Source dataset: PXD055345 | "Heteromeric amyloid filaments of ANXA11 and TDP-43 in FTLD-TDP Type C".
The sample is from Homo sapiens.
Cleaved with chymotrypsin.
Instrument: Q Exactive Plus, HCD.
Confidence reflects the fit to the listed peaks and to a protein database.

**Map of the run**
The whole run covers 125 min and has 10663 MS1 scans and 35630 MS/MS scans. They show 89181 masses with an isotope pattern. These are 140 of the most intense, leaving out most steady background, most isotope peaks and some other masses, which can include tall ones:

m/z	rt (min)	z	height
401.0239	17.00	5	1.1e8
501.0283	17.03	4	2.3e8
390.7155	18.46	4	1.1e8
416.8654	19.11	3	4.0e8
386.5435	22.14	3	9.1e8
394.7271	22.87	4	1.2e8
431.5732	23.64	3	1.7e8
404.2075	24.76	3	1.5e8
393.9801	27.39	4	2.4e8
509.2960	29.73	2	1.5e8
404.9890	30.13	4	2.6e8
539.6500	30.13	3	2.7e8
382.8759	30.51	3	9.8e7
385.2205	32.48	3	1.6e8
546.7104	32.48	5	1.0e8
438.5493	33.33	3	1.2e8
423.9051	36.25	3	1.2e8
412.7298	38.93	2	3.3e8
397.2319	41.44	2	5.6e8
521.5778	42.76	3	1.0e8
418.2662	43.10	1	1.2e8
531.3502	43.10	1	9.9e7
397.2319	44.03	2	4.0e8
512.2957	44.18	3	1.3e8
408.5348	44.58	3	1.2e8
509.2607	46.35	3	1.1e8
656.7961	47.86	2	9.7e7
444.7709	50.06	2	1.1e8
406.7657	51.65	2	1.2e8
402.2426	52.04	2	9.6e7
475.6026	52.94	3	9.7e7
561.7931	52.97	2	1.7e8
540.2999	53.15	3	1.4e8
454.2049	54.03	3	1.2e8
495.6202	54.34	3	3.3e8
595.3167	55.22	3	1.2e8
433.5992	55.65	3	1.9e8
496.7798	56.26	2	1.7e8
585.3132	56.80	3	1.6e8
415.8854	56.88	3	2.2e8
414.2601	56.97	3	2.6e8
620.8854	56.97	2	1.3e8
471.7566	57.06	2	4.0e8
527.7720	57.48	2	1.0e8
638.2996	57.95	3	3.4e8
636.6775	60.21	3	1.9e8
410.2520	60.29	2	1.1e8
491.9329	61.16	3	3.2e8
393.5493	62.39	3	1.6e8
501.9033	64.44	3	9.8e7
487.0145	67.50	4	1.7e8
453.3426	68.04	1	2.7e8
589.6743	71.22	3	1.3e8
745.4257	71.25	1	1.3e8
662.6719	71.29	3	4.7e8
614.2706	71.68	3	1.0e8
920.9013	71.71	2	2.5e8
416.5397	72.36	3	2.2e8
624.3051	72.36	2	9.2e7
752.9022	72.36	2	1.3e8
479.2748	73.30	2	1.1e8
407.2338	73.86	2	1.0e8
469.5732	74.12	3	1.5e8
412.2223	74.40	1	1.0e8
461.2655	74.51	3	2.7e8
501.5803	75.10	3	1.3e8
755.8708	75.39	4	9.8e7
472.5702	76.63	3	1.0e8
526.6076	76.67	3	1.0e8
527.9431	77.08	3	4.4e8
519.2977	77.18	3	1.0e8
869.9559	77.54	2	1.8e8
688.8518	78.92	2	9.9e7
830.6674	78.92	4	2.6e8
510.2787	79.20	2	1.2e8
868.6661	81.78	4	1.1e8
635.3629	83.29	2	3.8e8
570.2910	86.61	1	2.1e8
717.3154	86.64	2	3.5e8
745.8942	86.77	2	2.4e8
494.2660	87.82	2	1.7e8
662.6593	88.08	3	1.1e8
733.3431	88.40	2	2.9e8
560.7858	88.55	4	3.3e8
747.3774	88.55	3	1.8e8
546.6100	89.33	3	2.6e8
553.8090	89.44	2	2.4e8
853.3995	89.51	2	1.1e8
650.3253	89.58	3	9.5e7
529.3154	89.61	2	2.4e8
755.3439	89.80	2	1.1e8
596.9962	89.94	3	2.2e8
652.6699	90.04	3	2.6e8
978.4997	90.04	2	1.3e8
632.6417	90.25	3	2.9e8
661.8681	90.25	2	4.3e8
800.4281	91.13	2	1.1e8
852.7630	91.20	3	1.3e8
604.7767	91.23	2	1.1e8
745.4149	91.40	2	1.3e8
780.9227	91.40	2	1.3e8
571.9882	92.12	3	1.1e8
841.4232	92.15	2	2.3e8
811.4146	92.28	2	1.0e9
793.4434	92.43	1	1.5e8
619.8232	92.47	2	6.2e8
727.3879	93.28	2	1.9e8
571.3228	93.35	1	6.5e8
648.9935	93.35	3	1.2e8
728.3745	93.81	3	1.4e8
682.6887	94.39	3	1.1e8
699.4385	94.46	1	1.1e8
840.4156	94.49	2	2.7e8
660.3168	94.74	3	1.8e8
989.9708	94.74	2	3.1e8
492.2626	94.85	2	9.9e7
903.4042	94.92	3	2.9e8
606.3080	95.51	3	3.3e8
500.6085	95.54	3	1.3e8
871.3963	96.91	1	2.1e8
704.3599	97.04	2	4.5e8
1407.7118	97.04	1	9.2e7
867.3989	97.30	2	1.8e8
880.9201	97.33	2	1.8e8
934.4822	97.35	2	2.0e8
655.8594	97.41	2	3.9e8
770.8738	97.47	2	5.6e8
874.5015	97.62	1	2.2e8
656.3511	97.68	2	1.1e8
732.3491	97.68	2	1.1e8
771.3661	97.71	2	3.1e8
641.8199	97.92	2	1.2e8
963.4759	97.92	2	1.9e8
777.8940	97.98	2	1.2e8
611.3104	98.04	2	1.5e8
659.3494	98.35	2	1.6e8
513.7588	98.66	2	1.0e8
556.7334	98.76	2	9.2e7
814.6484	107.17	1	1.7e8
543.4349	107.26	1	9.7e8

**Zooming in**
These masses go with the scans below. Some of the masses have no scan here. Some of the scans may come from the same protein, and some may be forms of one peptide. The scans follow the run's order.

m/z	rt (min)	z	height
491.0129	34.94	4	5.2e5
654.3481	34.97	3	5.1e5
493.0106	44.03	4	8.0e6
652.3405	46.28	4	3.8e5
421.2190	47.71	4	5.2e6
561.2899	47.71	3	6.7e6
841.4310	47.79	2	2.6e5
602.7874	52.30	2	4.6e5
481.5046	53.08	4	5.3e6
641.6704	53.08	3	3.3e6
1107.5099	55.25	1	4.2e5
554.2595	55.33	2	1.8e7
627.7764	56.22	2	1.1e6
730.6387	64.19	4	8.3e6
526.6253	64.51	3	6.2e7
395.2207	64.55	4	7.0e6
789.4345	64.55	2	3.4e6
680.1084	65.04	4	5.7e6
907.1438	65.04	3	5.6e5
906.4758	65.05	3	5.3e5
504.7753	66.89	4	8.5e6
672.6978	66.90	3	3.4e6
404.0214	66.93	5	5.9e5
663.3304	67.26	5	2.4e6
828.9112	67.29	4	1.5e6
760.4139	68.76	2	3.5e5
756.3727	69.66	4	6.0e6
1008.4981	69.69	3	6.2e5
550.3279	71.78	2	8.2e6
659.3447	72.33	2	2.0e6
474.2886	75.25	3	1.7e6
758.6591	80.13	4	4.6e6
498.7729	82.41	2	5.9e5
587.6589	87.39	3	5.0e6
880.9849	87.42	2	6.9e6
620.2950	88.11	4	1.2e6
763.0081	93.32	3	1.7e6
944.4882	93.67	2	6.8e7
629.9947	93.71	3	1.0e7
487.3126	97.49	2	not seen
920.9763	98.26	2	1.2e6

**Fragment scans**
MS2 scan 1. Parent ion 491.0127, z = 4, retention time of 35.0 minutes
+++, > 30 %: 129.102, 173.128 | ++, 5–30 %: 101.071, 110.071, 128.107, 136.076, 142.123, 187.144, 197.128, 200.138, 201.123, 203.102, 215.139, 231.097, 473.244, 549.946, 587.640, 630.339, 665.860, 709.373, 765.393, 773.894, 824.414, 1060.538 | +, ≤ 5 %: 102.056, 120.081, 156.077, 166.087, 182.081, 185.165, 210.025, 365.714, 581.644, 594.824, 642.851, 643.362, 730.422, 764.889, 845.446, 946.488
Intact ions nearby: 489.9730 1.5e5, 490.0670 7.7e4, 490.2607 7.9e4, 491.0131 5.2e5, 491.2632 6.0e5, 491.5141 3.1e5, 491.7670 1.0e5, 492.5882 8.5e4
Call: TVLTESAAKNTDAVRAAKD (prob. 99%)
Protein: Neurofilament light polypeptide (NEFL, P07196)
Annotated peaks: 102.056: E immonium | 173.128: a2 | 187.144: internal LT-CO | 197.128: internal LT-H2O | 200.138: internal AK | 201.123: b2 | 203.102: internal TE-CO | 215.139: internal LT | 231.097: internal TE | 365.714: y7(2+) | 473.244: y14(3+) | 549.946: y16(3+) | 587.640: y17(3+) | 594.824: y11(2+) | 630.339: y12(2+) | 665.860: y13(2+) | 709.373: y14(2+) | 730.422: y7 | 764.889: y15-H2O(2+) | 765.393: y15-NH3(2+) | 773.894: y15(2+) | 824.414: y16(2+) | 845.446: y8 | 946.488: y9 | 1060.538: y10

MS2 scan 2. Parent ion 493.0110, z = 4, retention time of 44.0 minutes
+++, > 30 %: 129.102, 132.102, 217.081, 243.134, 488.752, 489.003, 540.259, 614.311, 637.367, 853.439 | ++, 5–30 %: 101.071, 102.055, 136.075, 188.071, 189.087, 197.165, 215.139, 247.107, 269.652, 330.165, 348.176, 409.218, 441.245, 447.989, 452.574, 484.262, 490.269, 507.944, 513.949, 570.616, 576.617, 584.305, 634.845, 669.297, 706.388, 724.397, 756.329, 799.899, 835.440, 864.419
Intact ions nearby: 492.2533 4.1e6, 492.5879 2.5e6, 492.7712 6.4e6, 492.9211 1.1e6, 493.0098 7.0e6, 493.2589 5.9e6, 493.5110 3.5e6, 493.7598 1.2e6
Call: KLENELRTTKSEMARY (prob. 90%)
Protein: Neurofilament light polypeptide (NEFL, P07196)
Annotated peaks: 102.055: E immonium | 136.075: Y immonium | 409.218: y3 | 452.574: y11(3+) | 484.262: b8-NH3(2+) | 488.752: precursor-NH3(4+) | 489.003: precursor-NH3(4+) M+1 | 540.259: y4 | 576.617: y14(3+) | 614.311: b5 | 669.297: y5 | 756.329: y6 | 799.899: y13(2+) | 864.419: y14(2+)

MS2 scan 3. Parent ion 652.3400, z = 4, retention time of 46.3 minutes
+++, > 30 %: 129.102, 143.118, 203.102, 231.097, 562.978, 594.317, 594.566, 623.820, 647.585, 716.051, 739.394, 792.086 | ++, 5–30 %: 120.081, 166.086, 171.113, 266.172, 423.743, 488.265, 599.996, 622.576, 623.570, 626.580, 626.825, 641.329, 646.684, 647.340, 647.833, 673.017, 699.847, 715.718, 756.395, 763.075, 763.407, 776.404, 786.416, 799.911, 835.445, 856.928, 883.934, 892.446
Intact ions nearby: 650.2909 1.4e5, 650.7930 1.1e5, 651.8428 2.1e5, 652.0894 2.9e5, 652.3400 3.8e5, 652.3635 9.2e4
Call: TESAAKNTDAVRAAKDEVSESRRL as its M+2 isotope (prob. 90%)
Protein: Neurofilament light polypeptide (NEFL, P07196)
Annotated peaks: 143.118: internal AV-CO | 171.113: internal AV | 203.102: a2 | 231.097: b2 | 266.172: y4(2+) | 423.743: y7(2+) | 488.265: y8(2+) | 562.978: y15(3+) | 594.317: y22(4+) | 594.566: y22(4+) M+1 | 626.580: y23(4+) | 626.825: y23(4+) M+1 | 647.340: precursor-H2O(4+) | 647.585: precursor-NH3(4+) | 647.833: precursor-NH3(4+) M+1 | 673.017: y18(3+) | 715.718: y19(3+) | 716.051: y19(3+) M+1 | 739.394: y20(3+) | 763.075: y21(3+) | 763.407: y21(3+) M+1 | 792.086: y22(3+) | 835.445: y15-NH3(2+)

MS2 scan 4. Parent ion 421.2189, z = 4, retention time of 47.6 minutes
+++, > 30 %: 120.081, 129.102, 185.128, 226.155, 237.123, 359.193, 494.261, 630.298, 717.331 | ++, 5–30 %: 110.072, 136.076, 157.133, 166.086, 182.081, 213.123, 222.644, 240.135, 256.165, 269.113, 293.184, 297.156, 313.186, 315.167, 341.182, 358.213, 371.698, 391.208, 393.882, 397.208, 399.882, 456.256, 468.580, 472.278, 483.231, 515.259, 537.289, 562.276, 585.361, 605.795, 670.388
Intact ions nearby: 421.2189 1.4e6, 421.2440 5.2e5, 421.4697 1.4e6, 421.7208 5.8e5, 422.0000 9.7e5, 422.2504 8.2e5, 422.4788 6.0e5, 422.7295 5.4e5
Call: KTEISFRPNDPKSY (prob. 99%)
Protein: Sodium/potassium-transporting ATPase subunit beta-1 (ATP1B1, P05026)
Annotated peaks: 120.081: F immonium | 136.076: Y immonium | 182.081: y1 | 213.123: b2-NH3 | 269.113: y2 | 313.186: internal PKS | 341.182: b3-H2O | 359.193: b3 | 391.208: internal SFR | 397.208: y3 | 472.278: b4 | 483.231: internal RPND | 494.261: y4 | 537.289: b9(2+) | 562.276: y9(2+) | 605.795: y10(2+)

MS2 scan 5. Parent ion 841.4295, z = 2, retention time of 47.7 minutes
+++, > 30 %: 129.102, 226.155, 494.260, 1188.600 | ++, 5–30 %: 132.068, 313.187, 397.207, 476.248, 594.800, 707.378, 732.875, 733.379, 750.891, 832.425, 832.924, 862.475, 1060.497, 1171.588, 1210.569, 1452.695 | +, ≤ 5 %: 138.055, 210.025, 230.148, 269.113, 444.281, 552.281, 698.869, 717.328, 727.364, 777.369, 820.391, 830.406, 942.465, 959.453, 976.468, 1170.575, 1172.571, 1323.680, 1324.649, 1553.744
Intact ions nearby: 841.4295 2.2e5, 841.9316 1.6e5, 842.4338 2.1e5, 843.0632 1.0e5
The same neutral mass as scan 4, at another charge and at about the same time. Shared peaks include scan 4's y2, y3 and y4.
Call: KTEISFRPNDPKSY (prob. 99%)
Protein: Sodium/potassium-transporting ATPase subunit beta-1 (ATP1B1, P05026)
Annotated peaks: 226.155: internal PK | 230.148: b2 | 269.113: y2 | 313.187: internal PKS | 397.207: y3 | 476.248: y4-H2O | 494.260: y4 | 594.800: b10(2+) | 698.869: b12-NH3(2+) | 707.378: b12(2+) | 750.891: b13(2+) | 777.369: y13(2+) | 820.391: y7 | 832.425: precursor-H2O(2+) | 832.924: precursor-NH3(2+) | 862.475: b7 | 959.453: y8-NH3 | 976.468: y8 | 1170.575: b10-H2O | 1171.588: b10-NH3 | 1188.600: b10 | 1210.569: y10 | 1323.680: y11 | 1452.695: y12 | 1553.744: y13

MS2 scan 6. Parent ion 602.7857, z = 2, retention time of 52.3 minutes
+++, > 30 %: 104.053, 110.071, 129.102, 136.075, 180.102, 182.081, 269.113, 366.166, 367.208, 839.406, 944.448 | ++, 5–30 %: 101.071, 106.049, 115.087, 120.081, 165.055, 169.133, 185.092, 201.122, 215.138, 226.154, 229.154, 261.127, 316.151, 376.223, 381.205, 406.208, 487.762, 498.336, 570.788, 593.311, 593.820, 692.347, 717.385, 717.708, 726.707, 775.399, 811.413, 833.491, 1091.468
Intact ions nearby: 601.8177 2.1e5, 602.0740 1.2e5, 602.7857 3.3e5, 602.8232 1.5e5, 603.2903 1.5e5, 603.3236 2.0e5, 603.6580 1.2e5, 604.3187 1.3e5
Call: LM[Oxidation]STRSFPSY (prob. 99%)
Protein: Neurofilament light polypeptide (NEFL, P07196)
Annotated peaks: 104.053: M immonium | 120.081: F immonium | 136.075: Y immonium | 182.081: y1 | 261.127: b2 | 269.113: y2 | 366.166: y3 | 570.788: precursor-CH4SO(2+) | 811.413: a7 | 839.406: b7 | 944.448: y8

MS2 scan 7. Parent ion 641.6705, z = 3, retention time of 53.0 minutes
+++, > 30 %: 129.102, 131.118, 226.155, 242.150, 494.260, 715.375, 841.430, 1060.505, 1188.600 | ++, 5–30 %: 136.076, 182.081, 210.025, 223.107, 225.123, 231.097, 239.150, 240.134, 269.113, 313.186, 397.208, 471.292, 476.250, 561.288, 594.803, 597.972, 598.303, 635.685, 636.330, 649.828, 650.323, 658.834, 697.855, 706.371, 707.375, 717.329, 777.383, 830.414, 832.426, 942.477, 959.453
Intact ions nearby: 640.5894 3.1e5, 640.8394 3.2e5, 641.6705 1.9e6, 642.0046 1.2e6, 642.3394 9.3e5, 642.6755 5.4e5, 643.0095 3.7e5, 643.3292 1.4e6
Against scan 4, this peptide measures about 241.14 Da heavier. The peaks in common include scan 4's y1, y2, y3 and y4.
Call: IQKTEISFRPNDPKSY (prob. 90%)
Protein: Sodium/potassium-transporting ATPase subunit beta-1 (ATP1B1, P05026)
Annotated peaks: 136.076: Y immonium | 182.081: y1 | 225.123: b2-NH3 | 226.155: internal PK | 231.097: internal TE | 242.150: b2 | 269.113: y2 | 313.186: internal PKS | 397.208: y3 | 471.292: b4 | 476.250: y4-H2O | 494.260: y4 | 561.288: y14(3+) | 706.371: b12-H2O(2+) | 715.375: b12(2+) | 777.383: y13(2+) | 832.426: y14-H2O(2+) | 841.430: y14(2+) | 959.453: y8-NH3

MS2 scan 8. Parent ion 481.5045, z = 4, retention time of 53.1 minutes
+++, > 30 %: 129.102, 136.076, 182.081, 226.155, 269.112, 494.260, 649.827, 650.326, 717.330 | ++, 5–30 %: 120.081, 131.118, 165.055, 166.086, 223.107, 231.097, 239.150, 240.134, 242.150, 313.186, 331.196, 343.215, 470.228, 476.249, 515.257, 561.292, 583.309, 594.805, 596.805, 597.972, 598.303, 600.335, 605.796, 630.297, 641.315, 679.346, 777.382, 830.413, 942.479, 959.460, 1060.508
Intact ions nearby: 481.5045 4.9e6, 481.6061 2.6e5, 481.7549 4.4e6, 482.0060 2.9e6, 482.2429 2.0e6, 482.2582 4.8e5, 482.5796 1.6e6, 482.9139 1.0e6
Same neutral mass as scan 7, at another charge and at about the same time. Shared peaks include that scan's b2, y1, y2, y4, y13(2+) and y14(3+).
Call: IQKTEISFRPNDPKSY (prob. 90%)
Protein: Sodium/potassium-transporting ATPase subunit beta-1 (ATP1B1, P05026)
Annotated peaks: 120.081: F immonium | 136.076: Y immonium | 182.081: y1 | 242.150: b2 | 269.112: y2 | 313.186: internal PKS | 476.249: y4-H2O | 494.260: y4 | 561.292: y14(3+) | 583.309: b5-NH3 | 600.335: b5 | 605.796: y10(2+) | 777.382: y13(2+) | 959.460: y8-NH3

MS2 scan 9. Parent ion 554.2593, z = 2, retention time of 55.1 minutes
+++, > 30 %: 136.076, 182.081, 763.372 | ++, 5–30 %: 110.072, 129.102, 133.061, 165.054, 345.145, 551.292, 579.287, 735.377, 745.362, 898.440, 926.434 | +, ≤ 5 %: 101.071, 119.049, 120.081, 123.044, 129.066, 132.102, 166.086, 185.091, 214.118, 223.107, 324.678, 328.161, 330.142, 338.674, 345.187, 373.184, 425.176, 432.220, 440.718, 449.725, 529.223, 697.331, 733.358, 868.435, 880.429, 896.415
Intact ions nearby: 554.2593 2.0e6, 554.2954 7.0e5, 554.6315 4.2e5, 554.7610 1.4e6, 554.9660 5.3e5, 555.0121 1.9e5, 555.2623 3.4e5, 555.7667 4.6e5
Call: STRSFPSYY (prob. 99%)
Protein: Neurofilament light polypeptide (NEFL, P07196)
Annotated peaks: 120.081: F immonium | 136.076: Y immonium | 182.081: y1 | 185.091: internal PS | 328.161: b3-NH3 | 338.674: b6(2+) | 345.145: y2 | 345.187: b3 | 373.184: b7-H2O(2+) | 432.220: b4 | 529.223: y4 | 551.292: a5 | 579.287: b5 | 735.377: a7 | 745.362: b7-H2O | 763.372: b7 | 898.440: a8 | 926.434: b8

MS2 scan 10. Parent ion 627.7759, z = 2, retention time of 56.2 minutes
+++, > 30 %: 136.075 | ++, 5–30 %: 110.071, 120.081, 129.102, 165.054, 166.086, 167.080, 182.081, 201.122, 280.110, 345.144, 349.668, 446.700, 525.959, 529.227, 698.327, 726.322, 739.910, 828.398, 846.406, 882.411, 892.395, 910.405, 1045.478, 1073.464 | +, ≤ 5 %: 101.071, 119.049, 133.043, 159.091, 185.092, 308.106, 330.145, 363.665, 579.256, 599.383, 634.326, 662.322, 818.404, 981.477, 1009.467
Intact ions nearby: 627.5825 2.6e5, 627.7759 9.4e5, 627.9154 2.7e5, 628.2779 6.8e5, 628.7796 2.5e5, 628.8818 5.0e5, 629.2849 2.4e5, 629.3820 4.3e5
Against scan 9, this peptide measures about 147.03 Da heavier. The peaks in common include scan 9's y1, y2 and y4. Moved by the same mass: scan 9's b4 to 579.256 (b5 here), b5 to 726.322 (b6 here), b7 to 910.405 (b8 here), b8 to 1073.464 (b9 here).
Call: M[Oxidation]STRSFPSYY (prob. 90%)
Protein: Neurofilament light polypeptide (NEFL, P07196)
Annotated peaks: 120.081: F immonium | 136.075: Y immonium | 167.080: internal PS-H2O | 182.081: y1 | 185.092: internal PS | 345.144: y2 | 363.665: b6(2+) | 446.700: b8-H2O(2+) | 529.227: y4 | 579.256: b5 | 662.322: b6-CH4SO | 698.327: a6 | 726.322: b6 | 846.406: b8-CH4SO | 882.411: a8 | 892.395: b8-H2O | 910.405: b8 | 1009.467: b9-CH4SO | 1045.478: a9 | 1073.464: b9

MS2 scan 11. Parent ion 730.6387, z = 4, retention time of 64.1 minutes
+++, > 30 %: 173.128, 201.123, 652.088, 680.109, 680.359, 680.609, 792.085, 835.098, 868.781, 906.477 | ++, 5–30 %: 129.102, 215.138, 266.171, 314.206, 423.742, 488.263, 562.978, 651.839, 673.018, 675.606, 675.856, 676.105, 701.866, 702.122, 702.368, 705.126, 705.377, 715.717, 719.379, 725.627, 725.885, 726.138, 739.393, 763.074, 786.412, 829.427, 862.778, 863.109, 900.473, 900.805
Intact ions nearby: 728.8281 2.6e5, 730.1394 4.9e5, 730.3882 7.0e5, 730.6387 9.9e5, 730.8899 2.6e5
Call: TVLTESAAKNTDAVRAAKDEVSESRRL as its M+2 isotope (prob. 95%)
Protein: Neurofilament light polypeptide (NEFL, P07196)
Annotated peaks: 173.128: a2 | 201.123: b2 | 215.138: internal LT | 266.171: y4(2+) | 314.206: b3 | 423.742: y7(2+) | 488.263: y8(2+) | 562.978: y15(3+) | 651.839: y24(4+) | 652.088: y24(4+) M+1 | 673.018: y18(3+) | 680.109: y25(4+) | 680.359: y25(4+) M+1 | 680.609: y25(4+) M+2 | 702.368: b7 | 715.717: y19(3+) | 725.885: precursor-NH3(4+) | 726.138: precursor-NH3(4+) M+1 | 739.393: y20(3+) | 763.074: y21(3+) | 792.085: y22(3+) | 835.098: y23(3+) | 868.781: y24(3+) | 906.477: y25(3+)

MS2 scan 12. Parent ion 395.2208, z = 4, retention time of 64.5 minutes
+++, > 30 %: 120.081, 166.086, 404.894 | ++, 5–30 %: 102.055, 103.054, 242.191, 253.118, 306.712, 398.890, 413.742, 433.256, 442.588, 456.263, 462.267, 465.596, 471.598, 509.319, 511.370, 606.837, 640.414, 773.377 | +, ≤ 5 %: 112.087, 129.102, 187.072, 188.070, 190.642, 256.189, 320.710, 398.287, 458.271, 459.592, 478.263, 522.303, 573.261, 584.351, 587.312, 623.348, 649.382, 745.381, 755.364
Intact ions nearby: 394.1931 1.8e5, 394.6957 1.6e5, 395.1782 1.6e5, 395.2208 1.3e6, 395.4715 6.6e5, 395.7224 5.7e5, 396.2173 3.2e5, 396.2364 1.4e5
Call: RKLLEGEETRLSF (prob. 99%)
Protein: Neurofilament light polypeptide (NEFL, P07196)
Annotated peaks: 102.055: E immonium | 112.087: R-NH3 immonium | 120.081: F immonium | 166.086: y1 | 187.072: internal EG | 190.642: b3-H2O(2+) | 253.118: y2 | 256.189: b4(2+) | 320.710: b5(2+) | 398.287: b3 | 404.894: b10(3+) | 413.742: b7(2+) | 442.588: b11(3+) | 458.271: internal TRLS | 471.598: b12(3+) | 478.263: b8(2+) | 511.370: b4 | 522.303: y4 | 606.837: b10(2+) | 623.348: y5 | 640.414: b5

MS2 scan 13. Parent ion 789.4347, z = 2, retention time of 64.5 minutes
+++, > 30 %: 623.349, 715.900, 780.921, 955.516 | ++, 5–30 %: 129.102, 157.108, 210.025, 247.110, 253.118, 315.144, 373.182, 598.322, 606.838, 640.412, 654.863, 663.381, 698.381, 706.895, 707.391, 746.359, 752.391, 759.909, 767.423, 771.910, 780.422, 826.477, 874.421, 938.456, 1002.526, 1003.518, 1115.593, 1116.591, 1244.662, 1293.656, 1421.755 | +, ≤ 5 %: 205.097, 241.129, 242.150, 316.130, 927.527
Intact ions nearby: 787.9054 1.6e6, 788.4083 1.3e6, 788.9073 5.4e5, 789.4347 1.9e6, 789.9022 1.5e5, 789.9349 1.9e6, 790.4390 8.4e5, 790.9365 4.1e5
The same neutral mass as scan 12, in a different charge state and at about the same time. The peaks in common include scan 12's b5, b10(2+), y2 and y5.
Call: RKLLEGEETRLSF (prob. 99%)
Protein: Neurofilament light polypeptide (NEFL, P07196)
Annotated peaks: 253.118: y2 | 598.322: b10-NH3(2+) | 606.838: b10(2+) | 623.349: y5 | 640.412: b5 | 654.863: b11-NH3(2+) | 663.381: b11(2+) | 698.381: b12-NH3(2+) | 706.895: b12(2+) | 707.391: b12(2+) M+1 | 752.391: y6 | 780.422: precursor-H2O(2+) | 780.921: precursor-NH3(2+) | 826.477: b7 | 927.527: a8 | 938.456: y8 | 955.516: b8 | 1293.656: y11 | 1421.755: y12

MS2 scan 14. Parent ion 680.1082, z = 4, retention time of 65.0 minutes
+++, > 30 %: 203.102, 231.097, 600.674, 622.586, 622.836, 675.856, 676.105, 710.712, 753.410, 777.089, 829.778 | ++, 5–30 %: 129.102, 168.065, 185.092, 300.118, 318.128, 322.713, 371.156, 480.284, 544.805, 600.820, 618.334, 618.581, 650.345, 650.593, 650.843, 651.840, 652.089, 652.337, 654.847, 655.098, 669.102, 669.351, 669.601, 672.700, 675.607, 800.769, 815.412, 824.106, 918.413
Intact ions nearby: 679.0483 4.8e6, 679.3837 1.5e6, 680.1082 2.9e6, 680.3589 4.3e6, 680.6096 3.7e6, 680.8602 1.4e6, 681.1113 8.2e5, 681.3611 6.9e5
Call: TESAAKNTDAVRAAKDEVSESRRLL (prob. 90%)
Protein: Neurofilament light polypeptide (NEFL, P07196)
Annotated peaks: 203.102: a2 | 231.097: b2 | 300.118: b3-H2O | 318.128: b3 | 322.713: y5(2+) | 371.156: b4-H2O | 480.284: y8(2+) | 544.805: y9(2+) | 600.674: y16(3+) | 622.586: y23(4+) | 622.836: y23(4+) M+1 | 654.847: y24(4+) | 655.098: y24(4+) M+1 | 672.700: y18(3+) | 675.607: precursor-H2O(4+) | 675.856: precursor-NH3(4+) | 676.105: precursor-NH3(4+) M+1 | 710.712: y19(3+) | 753.410: y20(3+) | 777.089: y21(3+) | 800.769: y22(3+) | 815.412: b16(2+) | 829.778: y23(3+) | 918.413: b9

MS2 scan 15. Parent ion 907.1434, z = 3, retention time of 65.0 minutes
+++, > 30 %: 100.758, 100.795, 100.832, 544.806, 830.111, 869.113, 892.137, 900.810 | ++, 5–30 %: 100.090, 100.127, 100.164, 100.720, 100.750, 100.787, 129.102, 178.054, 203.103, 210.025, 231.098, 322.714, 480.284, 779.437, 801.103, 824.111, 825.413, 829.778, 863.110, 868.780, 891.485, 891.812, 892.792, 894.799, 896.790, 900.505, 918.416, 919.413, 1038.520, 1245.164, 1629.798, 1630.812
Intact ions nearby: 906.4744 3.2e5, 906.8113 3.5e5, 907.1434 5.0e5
Call: TESAAKNTDAVRAAKDEVSESRRLL as its M+2 isotope (prob. 60%); something else (prob. 40%)
Protein: Neurofilament light polypeptide (NEFL, P07196), if the peptide is right
Annotated peaks: 203.103: a2 | 231.098: b2 | 322.714: y5(2+) | 480.284: y8(2+) | 544.806: y9(2+) | 829.778: y23(3+) | 830.111: y23(3+) M+1 | 900.505: y16(2+) | 900.810: precursor-NH3(3+) | 918.416: b9 | 919.413: b9 M+1

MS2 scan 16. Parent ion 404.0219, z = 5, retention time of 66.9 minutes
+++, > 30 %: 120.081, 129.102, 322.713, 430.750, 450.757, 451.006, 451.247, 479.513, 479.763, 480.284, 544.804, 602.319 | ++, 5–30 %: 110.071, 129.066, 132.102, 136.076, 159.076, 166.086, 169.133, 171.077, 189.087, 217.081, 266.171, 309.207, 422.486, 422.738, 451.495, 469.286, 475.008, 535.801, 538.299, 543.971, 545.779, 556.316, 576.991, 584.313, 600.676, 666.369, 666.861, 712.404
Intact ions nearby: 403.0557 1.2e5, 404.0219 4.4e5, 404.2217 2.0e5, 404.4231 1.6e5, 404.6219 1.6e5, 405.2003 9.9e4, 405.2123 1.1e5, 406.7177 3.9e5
Relative to scan 14, this peptide measures about 701.33 Da lighter. Recurring here: that scan's y5(2+), y8(2+), y9(2+) and y16(3+). Moved by the same mass: that scan's b9 to 217.081 (b2 here).
Call: TDAVRAAKDEVSESRRLL (prob. 99%)
Protein: Neurofilament light polypeptide (NEFL, P07196)
Annotated peaks: 132.102: y1 | 189.087: a2 | 217.081: b2 | 322.713: y5(2+) | 430.750: y7(2+) | 480.284: y8(2+) | 535.801: y9-H2O(2+) | 543.971: y14(3+) | 544.804: y9(2+) | 576.991: y15(3+) | 600.676: y16(3+) | 602.319: y10(2+) | 666.369: y11(2+)

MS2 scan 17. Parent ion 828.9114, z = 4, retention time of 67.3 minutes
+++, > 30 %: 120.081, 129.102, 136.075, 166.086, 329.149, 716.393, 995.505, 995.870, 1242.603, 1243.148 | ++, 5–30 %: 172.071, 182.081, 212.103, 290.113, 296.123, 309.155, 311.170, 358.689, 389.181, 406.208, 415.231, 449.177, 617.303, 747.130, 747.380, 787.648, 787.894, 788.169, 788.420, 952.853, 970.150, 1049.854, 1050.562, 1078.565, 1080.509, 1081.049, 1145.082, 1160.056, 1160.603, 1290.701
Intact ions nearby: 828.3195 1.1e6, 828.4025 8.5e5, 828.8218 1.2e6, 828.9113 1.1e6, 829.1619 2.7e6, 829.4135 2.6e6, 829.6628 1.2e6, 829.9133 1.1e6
Call: KYNPNVLPVQC[Carbamidomethyl]TGKRDEDKDKVGNVEYF (prob. 90%)
Protein: Sodium/potassium-transporting ATPase subunit beta-1 (ATP1B1, P05026)
Annotated peaks: 120.081: F immonium | 136.075: Y immonium | 166.086: y1 | 172.071: internal GN | 212.103: internal NP | 309.155: b5(2+) | 311.170: internal PNV | 329.149: y2 | 358.689: b6(2+) | 389.181: b3-NH3 | 406.208: b3 | 415.231: b7(2+) | 617.303: b5 | 995.505: b26(3+) | 1049.854: b27(3+) | 1080.509: y18(2+) | 1242.603: y21(2+)

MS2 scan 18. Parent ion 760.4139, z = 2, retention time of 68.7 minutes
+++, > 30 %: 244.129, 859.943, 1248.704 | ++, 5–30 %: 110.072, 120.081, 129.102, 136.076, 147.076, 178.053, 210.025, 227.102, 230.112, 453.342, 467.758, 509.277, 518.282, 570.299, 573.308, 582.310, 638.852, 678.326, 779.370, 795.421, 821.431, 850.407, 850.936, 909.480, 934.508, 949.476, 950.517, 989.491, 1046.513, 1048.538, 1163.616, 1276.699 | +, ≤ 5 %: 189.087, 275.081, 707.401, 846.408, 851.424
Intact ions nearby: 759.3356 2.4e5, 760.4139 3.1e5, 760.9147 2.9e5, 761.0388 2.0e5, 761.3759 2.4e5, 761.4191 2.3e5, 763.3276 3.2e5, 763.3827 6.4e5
Call: QDRVAPPGLTQIPQ (prob. 98%)
Protein: Sodium/potassium-transporting ATPase subunit beta-1 (ATP1B1, P05026)
Annotated peaks: 147.076: y1 | 227.102: y2-NH3 | 230.112: internal TQ | 244.129: y2 | 467.758: b9(2+) | 509.277: b10-H2O(2+) | 518.282: b10(2+) | 570.299: b5 | 573.308: b11-H2O(2+) | 582.310: b11(2+) | 638.852: b12(2+) | 821.431: b8 | 934.508: b9 | 1163.616: b11 | 1248.704: a12 | 1276.699: b12

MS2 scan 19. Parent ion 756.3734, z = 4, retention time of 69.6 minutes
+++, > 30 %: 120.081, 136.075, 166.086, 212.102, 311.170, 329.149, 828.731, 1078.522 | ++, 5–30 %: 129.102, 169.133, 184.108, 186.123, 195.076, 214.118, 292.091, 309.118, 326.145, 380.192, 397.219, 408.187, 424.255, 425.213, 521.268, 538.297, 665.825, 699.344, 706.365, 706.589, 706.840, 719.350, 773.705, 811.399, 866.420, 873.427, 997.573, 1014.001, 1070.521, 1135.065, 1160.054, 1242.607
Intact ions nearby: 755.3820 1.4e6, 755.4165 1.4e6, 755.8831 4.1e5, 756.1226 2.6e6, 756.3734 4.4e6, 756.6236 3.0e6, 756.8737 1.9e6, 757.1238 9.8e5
Call: NPNVLPVQC[Carbamidomethyl]TGKRDEDKDKVGNVEYF as its M+1 isotope (prob. 90%)
Protein: Sodium/potassium-transporting ATPase subunit beta-1 (ATP1B1, P05026)
Annotated peaks: 120.081: F immonium | 136.075: Y immonium | 166.086: y1 | 184.108: a2 | 186.123: internal GK | 195.076: b2-NH3 | 212.102: b2 | 214.118: internal NV | 309.118: b3-NH3 | 311.170: internal PNV | 326.145: b3 | 329.149: y2 | 397.219: a4 | 408.187: b4-NH3 | 424.255: internal PNVL | 425.213: b4 | 521.268: b5-NH3 | 538.297: b5 | 828.731: y21(3+) | 866.420: y22(3+) | 1070.521: y9

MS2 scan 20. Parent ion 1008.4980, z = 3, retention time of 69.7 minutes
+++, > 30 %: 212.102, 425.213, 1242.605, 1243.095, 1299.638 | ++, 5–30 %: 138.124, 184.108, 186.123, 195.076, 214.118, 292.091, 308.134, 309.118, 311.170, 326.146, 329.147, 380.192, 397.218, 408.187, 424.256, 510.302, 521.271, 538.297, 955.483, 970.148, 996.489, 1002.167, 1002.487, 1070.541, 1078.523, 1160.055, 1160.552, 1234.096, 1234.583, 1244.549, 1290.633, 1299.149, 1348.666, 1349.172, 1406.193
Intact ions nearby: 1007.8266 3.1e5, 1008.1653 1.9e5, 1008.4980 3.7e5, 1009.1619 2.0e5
Call: NPNVLPVQC[Carbamidomethyl]TGKRDEDKDKVGNVEYF as its M+2 isotope (prob. 60%); something else (prob. 40%)
Protein: Sodium/potassium-transporting ATPase subunit beta-1 (ATP1B1, P05026), if the peptide is right
Annotated peaks: 184.108: a2 | 186.123: internal GK | 195.076: b2-NH3 | 212.102: b2 | 214.118: internal NV | 308.134: b3-H2O | 309.118: b3-NH3 | 311.170: internal PNV | 326.146: b3 | 329.147: y2 | 397.218: a4 | 408.187: b4-NH3 | 424.256: internal PNVL | 425.213: b4 | 510.302: a5 | 521.271: b5-NH3 | 538.297: b5 | 955.483: y8 | 1242.605: y21(2+) | 1290.633: y22-NH3(2+) | 1299.149: y22(2+) | 1348.666: y23(2+) | 1349.172: y23(2+) M+1

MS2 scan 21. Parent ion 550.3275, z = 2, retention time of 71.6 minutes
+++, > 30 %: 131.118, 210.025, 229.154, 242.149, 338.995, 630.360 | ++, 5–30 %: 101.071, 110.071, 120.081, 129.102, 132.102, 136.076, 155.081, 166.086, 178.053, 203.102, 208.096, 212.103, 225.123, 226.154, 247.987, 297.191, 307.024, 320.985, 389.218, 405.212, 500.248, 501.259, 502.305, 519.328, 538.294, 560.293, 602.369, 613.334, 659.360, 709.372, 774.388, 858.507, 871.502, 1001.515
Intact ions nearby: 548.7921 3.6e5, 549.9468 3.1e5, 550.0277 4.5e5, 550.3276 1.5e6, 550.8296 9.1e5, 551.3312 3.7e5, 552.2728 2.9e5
Call: LQPKYLQPL (prob. 99%)
Protein: Sodium/potassium-transporting ATPase subunit beta-1 (ATP1B1, P05026)
Annotated peaks: 101.071: Q immonium | 132.102: y1 | 136.076: Y immonium | 225.123: b2-NH3 | 226.154: internal PK | 229.154: y2 | 242.149: b2 | 389.218: internal PKY | 405.212: internal YLQ | 502.305: internal PKYL | 602.369: a5 | 613.334: b5-NH3 | 630.360: b5 | 858.507: y7 | 871.502: b7

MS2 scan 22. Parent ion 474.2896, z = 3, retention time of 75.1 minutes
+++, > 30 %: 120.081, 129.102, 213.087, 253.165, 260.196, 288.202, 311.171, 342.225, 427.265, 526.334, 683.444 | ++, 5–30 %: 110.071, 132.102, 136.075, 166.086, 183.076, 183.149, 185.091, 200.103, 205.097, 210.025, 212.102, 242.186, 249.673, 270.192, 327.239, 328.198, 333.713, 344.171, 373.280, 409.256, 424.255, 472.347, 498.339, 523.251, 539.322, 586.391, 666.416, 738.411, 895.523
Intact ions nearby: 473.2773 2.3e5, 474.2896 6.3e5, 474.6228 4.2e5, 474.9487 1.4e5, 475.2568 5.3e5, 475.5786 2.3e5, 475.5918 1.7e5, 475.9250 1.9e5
Call: AQKVVPDPNVIKL (prob. 99%)
Protein: ATP-dependent RNA helicase DDX19A (DDX19A, Q9NUU7) (or a close relative)
Annotated peaks: 132.102: y1 | 183.076: b2-NH3 | 185.091: internal PD-CO | 200.103: b2 | 212.102: internal PN | 213.087: internal PD | 242.186: y2-H2O | 260.196: y2 | 311.171: b3-NH3 | 327.239: internal KVV | 328.198: b3 | 333.713: y6-NH3(2+) | 342.225: y6(2+) | 373.280: y3 | 409.256: b4-H2O | 424.255: internal PNVI | 427.265: b4 | 472.347: y4 | 498.339: a5 | 523.251: internal PDPNV | 526.334: b5 | 586.391: y5 | 666.416: y6-NH3 | 683.444: y6 | 738.411: b7 | 895.523: y8

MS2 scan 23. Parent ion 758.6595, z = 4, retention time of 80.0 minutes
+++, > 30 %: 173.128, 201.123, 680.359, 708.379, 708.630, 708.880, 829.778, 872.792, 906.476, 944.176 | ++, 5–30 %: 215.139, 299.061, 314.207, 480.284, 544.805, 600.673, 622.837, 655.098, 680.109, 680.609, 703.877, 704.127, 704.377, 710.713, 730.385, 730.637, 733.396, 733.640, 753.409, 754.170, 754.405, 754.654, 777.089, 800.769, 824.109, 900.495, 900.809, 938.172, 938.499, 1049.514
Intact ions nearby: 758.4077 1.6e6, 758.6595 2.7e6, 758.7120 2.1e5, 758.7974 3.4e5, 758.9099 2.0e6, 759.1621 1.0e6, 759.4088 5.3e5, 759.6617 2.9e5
Call: TVLTESAAKNTDAVRAAKDEVSESRRLL as its M+1 isotope (prob. 85%); something else (prob. 15%)
Protein: Neurofilament light polypeptide (NEFL, P07196)
Annotated peaks: 173.128: a2 | 201.123: b2 | 215.139: internal LT | 314.207: b3 | 480.284: y8(2+) | 544.805: y9(2+) | 600.673: y16(3+) | 680.109: y25(4+) | 680.359: y25(4+) M+1 | 680.609: y25(4+) M+2 | 708.379: y26(4+) | 708.630: y26(4+) M+1 | 708.880: y26(4+) M+2 | 710.713: y19(3+) | 753.409: y20(3+) | 777.089: y21(3+) | 800.769: y22(3+) | 829.778: y23(3+) | 872.792: y24(3+) | 906.476: y25(3+) | 944.176: y26(3+)

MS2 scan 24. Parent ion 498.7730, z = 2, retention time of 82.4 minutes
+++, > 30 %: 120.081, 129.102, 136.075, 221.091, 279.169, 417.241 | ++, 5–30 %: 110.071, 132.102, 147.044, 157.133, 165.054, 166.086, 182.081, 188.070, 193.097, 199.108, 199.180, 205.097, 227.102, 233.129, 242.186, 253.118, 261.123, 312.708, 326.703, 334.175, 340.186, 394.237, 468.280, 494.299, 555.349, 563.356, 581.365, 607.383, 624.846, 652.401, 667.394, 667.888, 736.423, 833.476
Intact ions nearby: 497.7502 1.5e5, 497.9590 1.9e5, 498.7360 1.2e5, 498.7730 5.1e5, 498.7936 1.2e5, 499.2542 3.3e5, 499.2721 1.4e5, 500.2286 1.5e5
Call: YPELKLAY (prob. 98%)
Protein: ATP-dependent RNA helicase DDX19A (DDX19A, Q9NUU7) (or a close relative)
Annotated peaks: 136.075: Y immonium | 182.081: y1 | 233.129: a2 | 253.118: y2 | 261.123: b2 | 340.186: internal PEL | 417.241: y7(2+) | 468.280: internal PELK | 494.299: y4 | 581.365: internal PELKL | 607.383: y5 | 652.401: internal PELKLA | 736.423: y6 | 833.476: y7

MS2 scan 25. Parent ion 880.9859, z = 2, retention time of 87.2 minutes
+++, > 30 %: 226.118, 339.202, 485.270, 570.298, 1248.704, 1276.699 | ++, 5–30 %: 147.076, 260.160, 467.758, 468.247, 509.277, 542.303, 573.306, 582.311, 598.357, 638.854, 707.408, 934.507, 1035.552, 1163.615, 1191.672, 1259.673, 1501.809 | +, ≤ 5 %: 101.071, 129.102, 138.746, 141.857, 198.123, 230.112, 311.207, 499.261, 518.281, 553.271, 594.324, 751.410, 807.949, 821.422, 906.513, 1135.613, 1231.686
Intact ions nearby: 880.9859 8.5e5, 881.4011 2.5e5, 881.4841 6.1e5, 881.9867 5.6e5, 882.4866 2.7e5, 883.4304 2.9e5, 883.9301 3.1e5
Compared with scan 18, the neutral mass is about 241.14 Da heavier. The peaks in common include that scan's b9, b9(2+), b10(2+), b11, b11(2+), b12, b12(2+) and y1. Moved by the same mass: that scan's y2 to 485.270 (y4 here).
Call: QDRVAPPGLTQIPQIQ (prob. 99%)
Protein: Sodium/potassium-transporting ATPase subunit beta-1 (ATP1B1, P05026)
Annotated peaks: 101.071: a1 | 147.076: y1 | 198.123: internal PQ-CO | 226.118: internal PQ | 230.112: internal TQ | 260.160: y2 | 339.202: internal QIP | 467.758: b9(2+) | 468.247: y4-NH3 | 485.270: y4 | 499.261: b4 | 509.277: b10-H2O(2+) | 518.281: b10(2+) | 542.303: a5 | 553.271: b5-NH3 | 570.298: b5 | 573.306: b11-H2O(2+) | 582.311: b11(2+) | 594.324: internal PPGLTQ | 598.357: y5 | 638.854: b12(2+) | 751.410: b14(2+) | 807.949: b15(2+) | 821.422: b8 | 906.513: a9 | 934.507: b9 | 1035.552: b10 | 1135.613: a11 | 1163.615: b11 | 1191.672: y11 | 1248.704: a12 | 1259.673: b12-NH3 | 1276.699: b12 | 1501.809: b14

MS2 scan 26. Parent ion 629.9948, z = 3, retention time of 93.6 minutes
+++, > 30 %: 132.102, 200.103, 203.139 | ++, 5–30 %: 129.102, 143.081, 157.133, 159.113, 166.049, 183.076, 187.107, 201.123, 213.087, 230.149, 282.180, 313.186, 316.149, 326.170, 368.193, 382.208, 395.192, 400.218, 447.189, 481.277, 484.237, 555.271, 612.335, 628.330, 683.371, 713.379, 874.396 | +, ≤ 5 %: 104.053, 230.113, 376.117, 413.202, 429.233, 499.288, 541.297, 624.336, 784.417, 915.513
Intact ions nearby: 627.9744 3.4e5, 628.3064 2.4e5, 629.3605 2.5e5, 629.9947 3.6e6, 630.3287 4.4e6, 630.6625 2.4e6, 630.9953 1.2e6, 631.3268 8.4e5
Call: AQISVEMDVTKPDLSAAL (prob. 99%)
Protein: Neurofilament light polypeptide (NEFL, P07196)
Annotated peaks: 104.053: M immonium | 132.102: y1 | 143.081: internal AA | 159.113: internal SV-CO | 183.076: b2-NH3 | 187.107: internal SV | 200.103: b2 | 201.123: internal IS | 203.139: y2 | 213.087: internal PD | 230.113: internal SAA | 230.149: internal TK | 313.186: b3 | 316.149: internal SVE | 326.170: internal PDL | 376.117: internal EMD | 382.208: b4-H2O | 400.218: b4 | 413.202: internal PDLS | 429.233: internal ISVE | 447.189: internal SVEM | 481.277: b5-H2O | 484.237: internal PDLSA | 499.288: b5 | 628.330: b6 | 874.396: b8 | 915.513: y9

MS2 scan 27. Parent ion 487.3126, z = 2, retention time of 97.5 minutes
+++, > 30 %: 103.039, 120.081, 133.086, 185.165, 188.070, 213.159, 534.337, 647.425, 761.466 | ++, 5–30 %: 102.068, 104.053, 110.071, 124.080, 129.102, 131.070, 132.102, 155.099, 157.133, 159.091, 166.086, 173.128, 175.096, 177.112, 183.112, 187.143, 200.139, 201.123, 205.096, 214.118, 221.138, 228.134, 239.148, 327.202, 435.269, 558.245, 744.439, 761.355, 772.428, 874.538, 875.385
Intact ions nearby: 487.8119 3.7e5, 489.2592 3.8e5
Call: VLNIVRFL (prob. 99%)
Protein: Sodium/potassium-transporting ATPase subunit beta-1 (ATP1B1, P05026)
Annotated peaks: 120.081: F immonium | 132.102: y1 | 185.165: a2 | 200.139: internal LN-CO | 213.159: b2 | 228.134: internal LN | 327.202: b3 | 435.269: y3 | 534.337: y4 | 647.425: y5 | 744.439: y6-NH3 | 761.466: y6 | 874.538: y7

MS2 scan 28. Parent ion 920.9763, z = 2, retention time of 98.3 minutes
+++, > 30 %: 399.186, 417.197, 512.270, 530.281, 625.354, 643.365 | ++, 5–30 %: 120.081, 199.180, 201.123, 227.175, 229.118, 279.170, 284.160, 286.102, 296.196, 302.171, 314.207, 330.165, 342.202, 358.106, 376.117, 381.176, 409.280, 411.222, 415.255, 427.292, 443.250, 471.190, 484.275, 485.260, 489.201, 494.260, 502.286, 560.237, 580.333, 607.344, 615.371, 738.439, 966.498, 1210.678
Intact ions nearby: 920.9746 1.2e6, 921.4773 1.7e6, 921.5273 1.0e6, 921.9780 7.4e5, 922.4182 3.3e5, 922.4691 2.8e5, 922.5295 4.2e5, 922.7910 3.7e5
Call: [Acetyl]-MDSLAAPQDRLVEQLL (prob. 90%)
Protein: Isoform 2 of Septin-5 (SEPTIN5, Q99719-2)
Annotated peaks: 227.175: y2-H2O | 358.106: b3-H2O | 376.117: b3 | 471.190: b4-H2O | 484.275: y4-H2O | 485.260: y4-NH3 | 489.201: b4 | 502.286: y4 | 560.237: b5 | 1210.678: y10

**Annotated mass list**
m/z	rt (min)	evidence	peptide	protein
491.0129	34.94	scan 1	TVLTESAAKNTDAVRAAKD	NEFL
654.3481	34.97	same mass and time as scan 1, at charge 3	TVLTESAAKNTDAVRAAKD	NEFL
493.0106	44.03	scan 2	KLENELRTTKSEMARY	NEFL
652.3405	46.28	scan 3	TESAAKNTDAVRAAKDEVSESRRL as its M+2 isotope	NEFL
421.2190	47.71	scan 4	KTEISFRPNDPKSY	ATP1B1
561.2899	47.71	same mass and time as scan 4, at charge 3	KTEISFRPNDPKSY	ATP1B1
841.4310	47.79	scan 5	KTEISFRPNDPKSY	ATP1B1
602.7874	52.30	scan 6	LM[Oxidation]STRSFPSY	NEFL
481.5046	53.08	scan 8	IQKTEISFRPNDPKSY	ATP1B1
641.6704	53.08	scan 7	IQKTEISFRPNDPKSY	ATP1B1
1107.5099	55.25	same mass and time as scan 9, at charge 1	STRSFPSYY	NEFL
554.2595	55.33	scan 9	STRSFPSYY	NEFL
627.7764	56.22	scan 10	M[Oxidation]STRSFPSYY	NEFL
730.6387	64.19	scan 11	TVLTESAAKNTDAVRAAKDEVSESRRL as its M+2 isotope	NEFL
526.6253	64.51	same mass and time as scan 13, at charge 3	RKLLEGEETRLSF	NEFL
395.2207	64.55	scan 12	RKLLEGEETRLSF	NEFL
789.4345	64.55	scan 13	RKLLEGEETRLSF	NEFL
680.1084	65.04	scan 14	TESAAKNTDAVRAAKDEVSESRRLL	NEFL
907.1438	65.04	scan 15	TESAAKNTDAVRAAKDEVSESRRLL as its M+2 isotope (uncertain)	NEFL, if the peptide is right
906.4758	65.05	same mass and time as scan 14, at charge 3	TESAAKNTDAVRAAKDEVSESRRLL	NEFL
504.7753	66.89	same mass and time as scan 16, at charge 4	TDAVRAAKDEVSESRRLL	NEFL
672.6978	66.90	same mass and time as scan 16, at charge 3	TDAVRAAKDEVSESRRLL	NEFL
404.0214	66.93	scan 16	TDAVRAAKDEVSESRRLL	NEFL
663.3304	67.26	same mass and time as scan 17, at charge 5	KYNPNVLPVQC[Carbamidomethyl]TGKRDEDKDKVGNVEYF	ATP1B1
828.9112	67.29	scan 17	KYNPNVLPVQC[Carbamidomethyl]TGKRDEDKDKVGNVEYF	ATP1B1
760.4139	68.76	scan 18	QDRVAPPGLTQIPQ	ATP1B1
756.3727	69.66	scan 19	NPNVLPVQC[Carbamidomethyl]TGKRDEDKDKVGNVEYF as its M+1 isotope	ATP1B1
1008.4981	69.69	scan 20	NPNVLPVQC[Carbamidomethyl]TGKRDEDKDKVGNVEYF as its M+2 isotope (uncertain)	ATP1B1, if the peptide is right
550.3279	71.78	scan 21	LQPKYLQPL	ATP1B1
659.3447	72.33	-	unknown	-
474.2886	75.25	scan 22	AQKVVPDPNVIKL	DDX19A (or a close relative)
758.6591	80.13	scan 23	TVLTESAAKNTDAVRAAKDEVSESRRLL as its M+1 isotope	NEFL
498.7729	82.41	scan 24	YPELKLAY	DDX19A (or a close relative)
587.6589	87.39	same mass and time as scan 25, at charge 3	QDRVAPPGLTQIPQIQ	ATP1B1
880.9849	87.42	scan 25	QDRVAPPGLTQIPQIQ	ATP1B1
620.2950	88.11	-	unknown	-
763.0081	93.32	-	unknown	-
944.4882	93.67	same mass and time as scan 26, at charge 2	AQISVEMDVTKPDLSAAL	NEFL
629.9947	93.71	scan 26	AQISVEMDVTKPDLSAAL	NEFL
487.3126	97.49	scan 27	VLNIVRFL	ATP1B1
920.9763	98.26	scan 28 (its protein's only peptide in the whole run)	[Acetyl]-MDSLAAPQDRLVEQLL	SEPTIN5 (rests on one peptide)

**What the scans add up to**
- Scans 1, 2, 3, 6, 9, 10, 11, 12, 13, 14, 16, 23 and 26: 12 peptides of Neurofilament light polypeptide (NEFL, P07196). These scans cover residues 241-258, 285-312, 353-368, 390-402 and 433-443 of its 543 residues. Scan 15 may belong here too.
- Scans 4, 5, 7, 8, 17, 18, 19, 21, 25 and 27: 8 peptides of Sodium/potassium-transporting ATPase subunit beta-1 (ATP1B1, P05026). These scans cover residues 69-98, 102-109, 203-230 and 250-258 of its 303 residues. Scan 20 may belong here too.
- Scans 22 and 24: 2 peptides of ATP-dependent RNA helicase DDX19A (DDX19A, Q9NUU7). These scans cover residues 188-195 and 284-296 of its 478 residues. Each could also come from a close relative.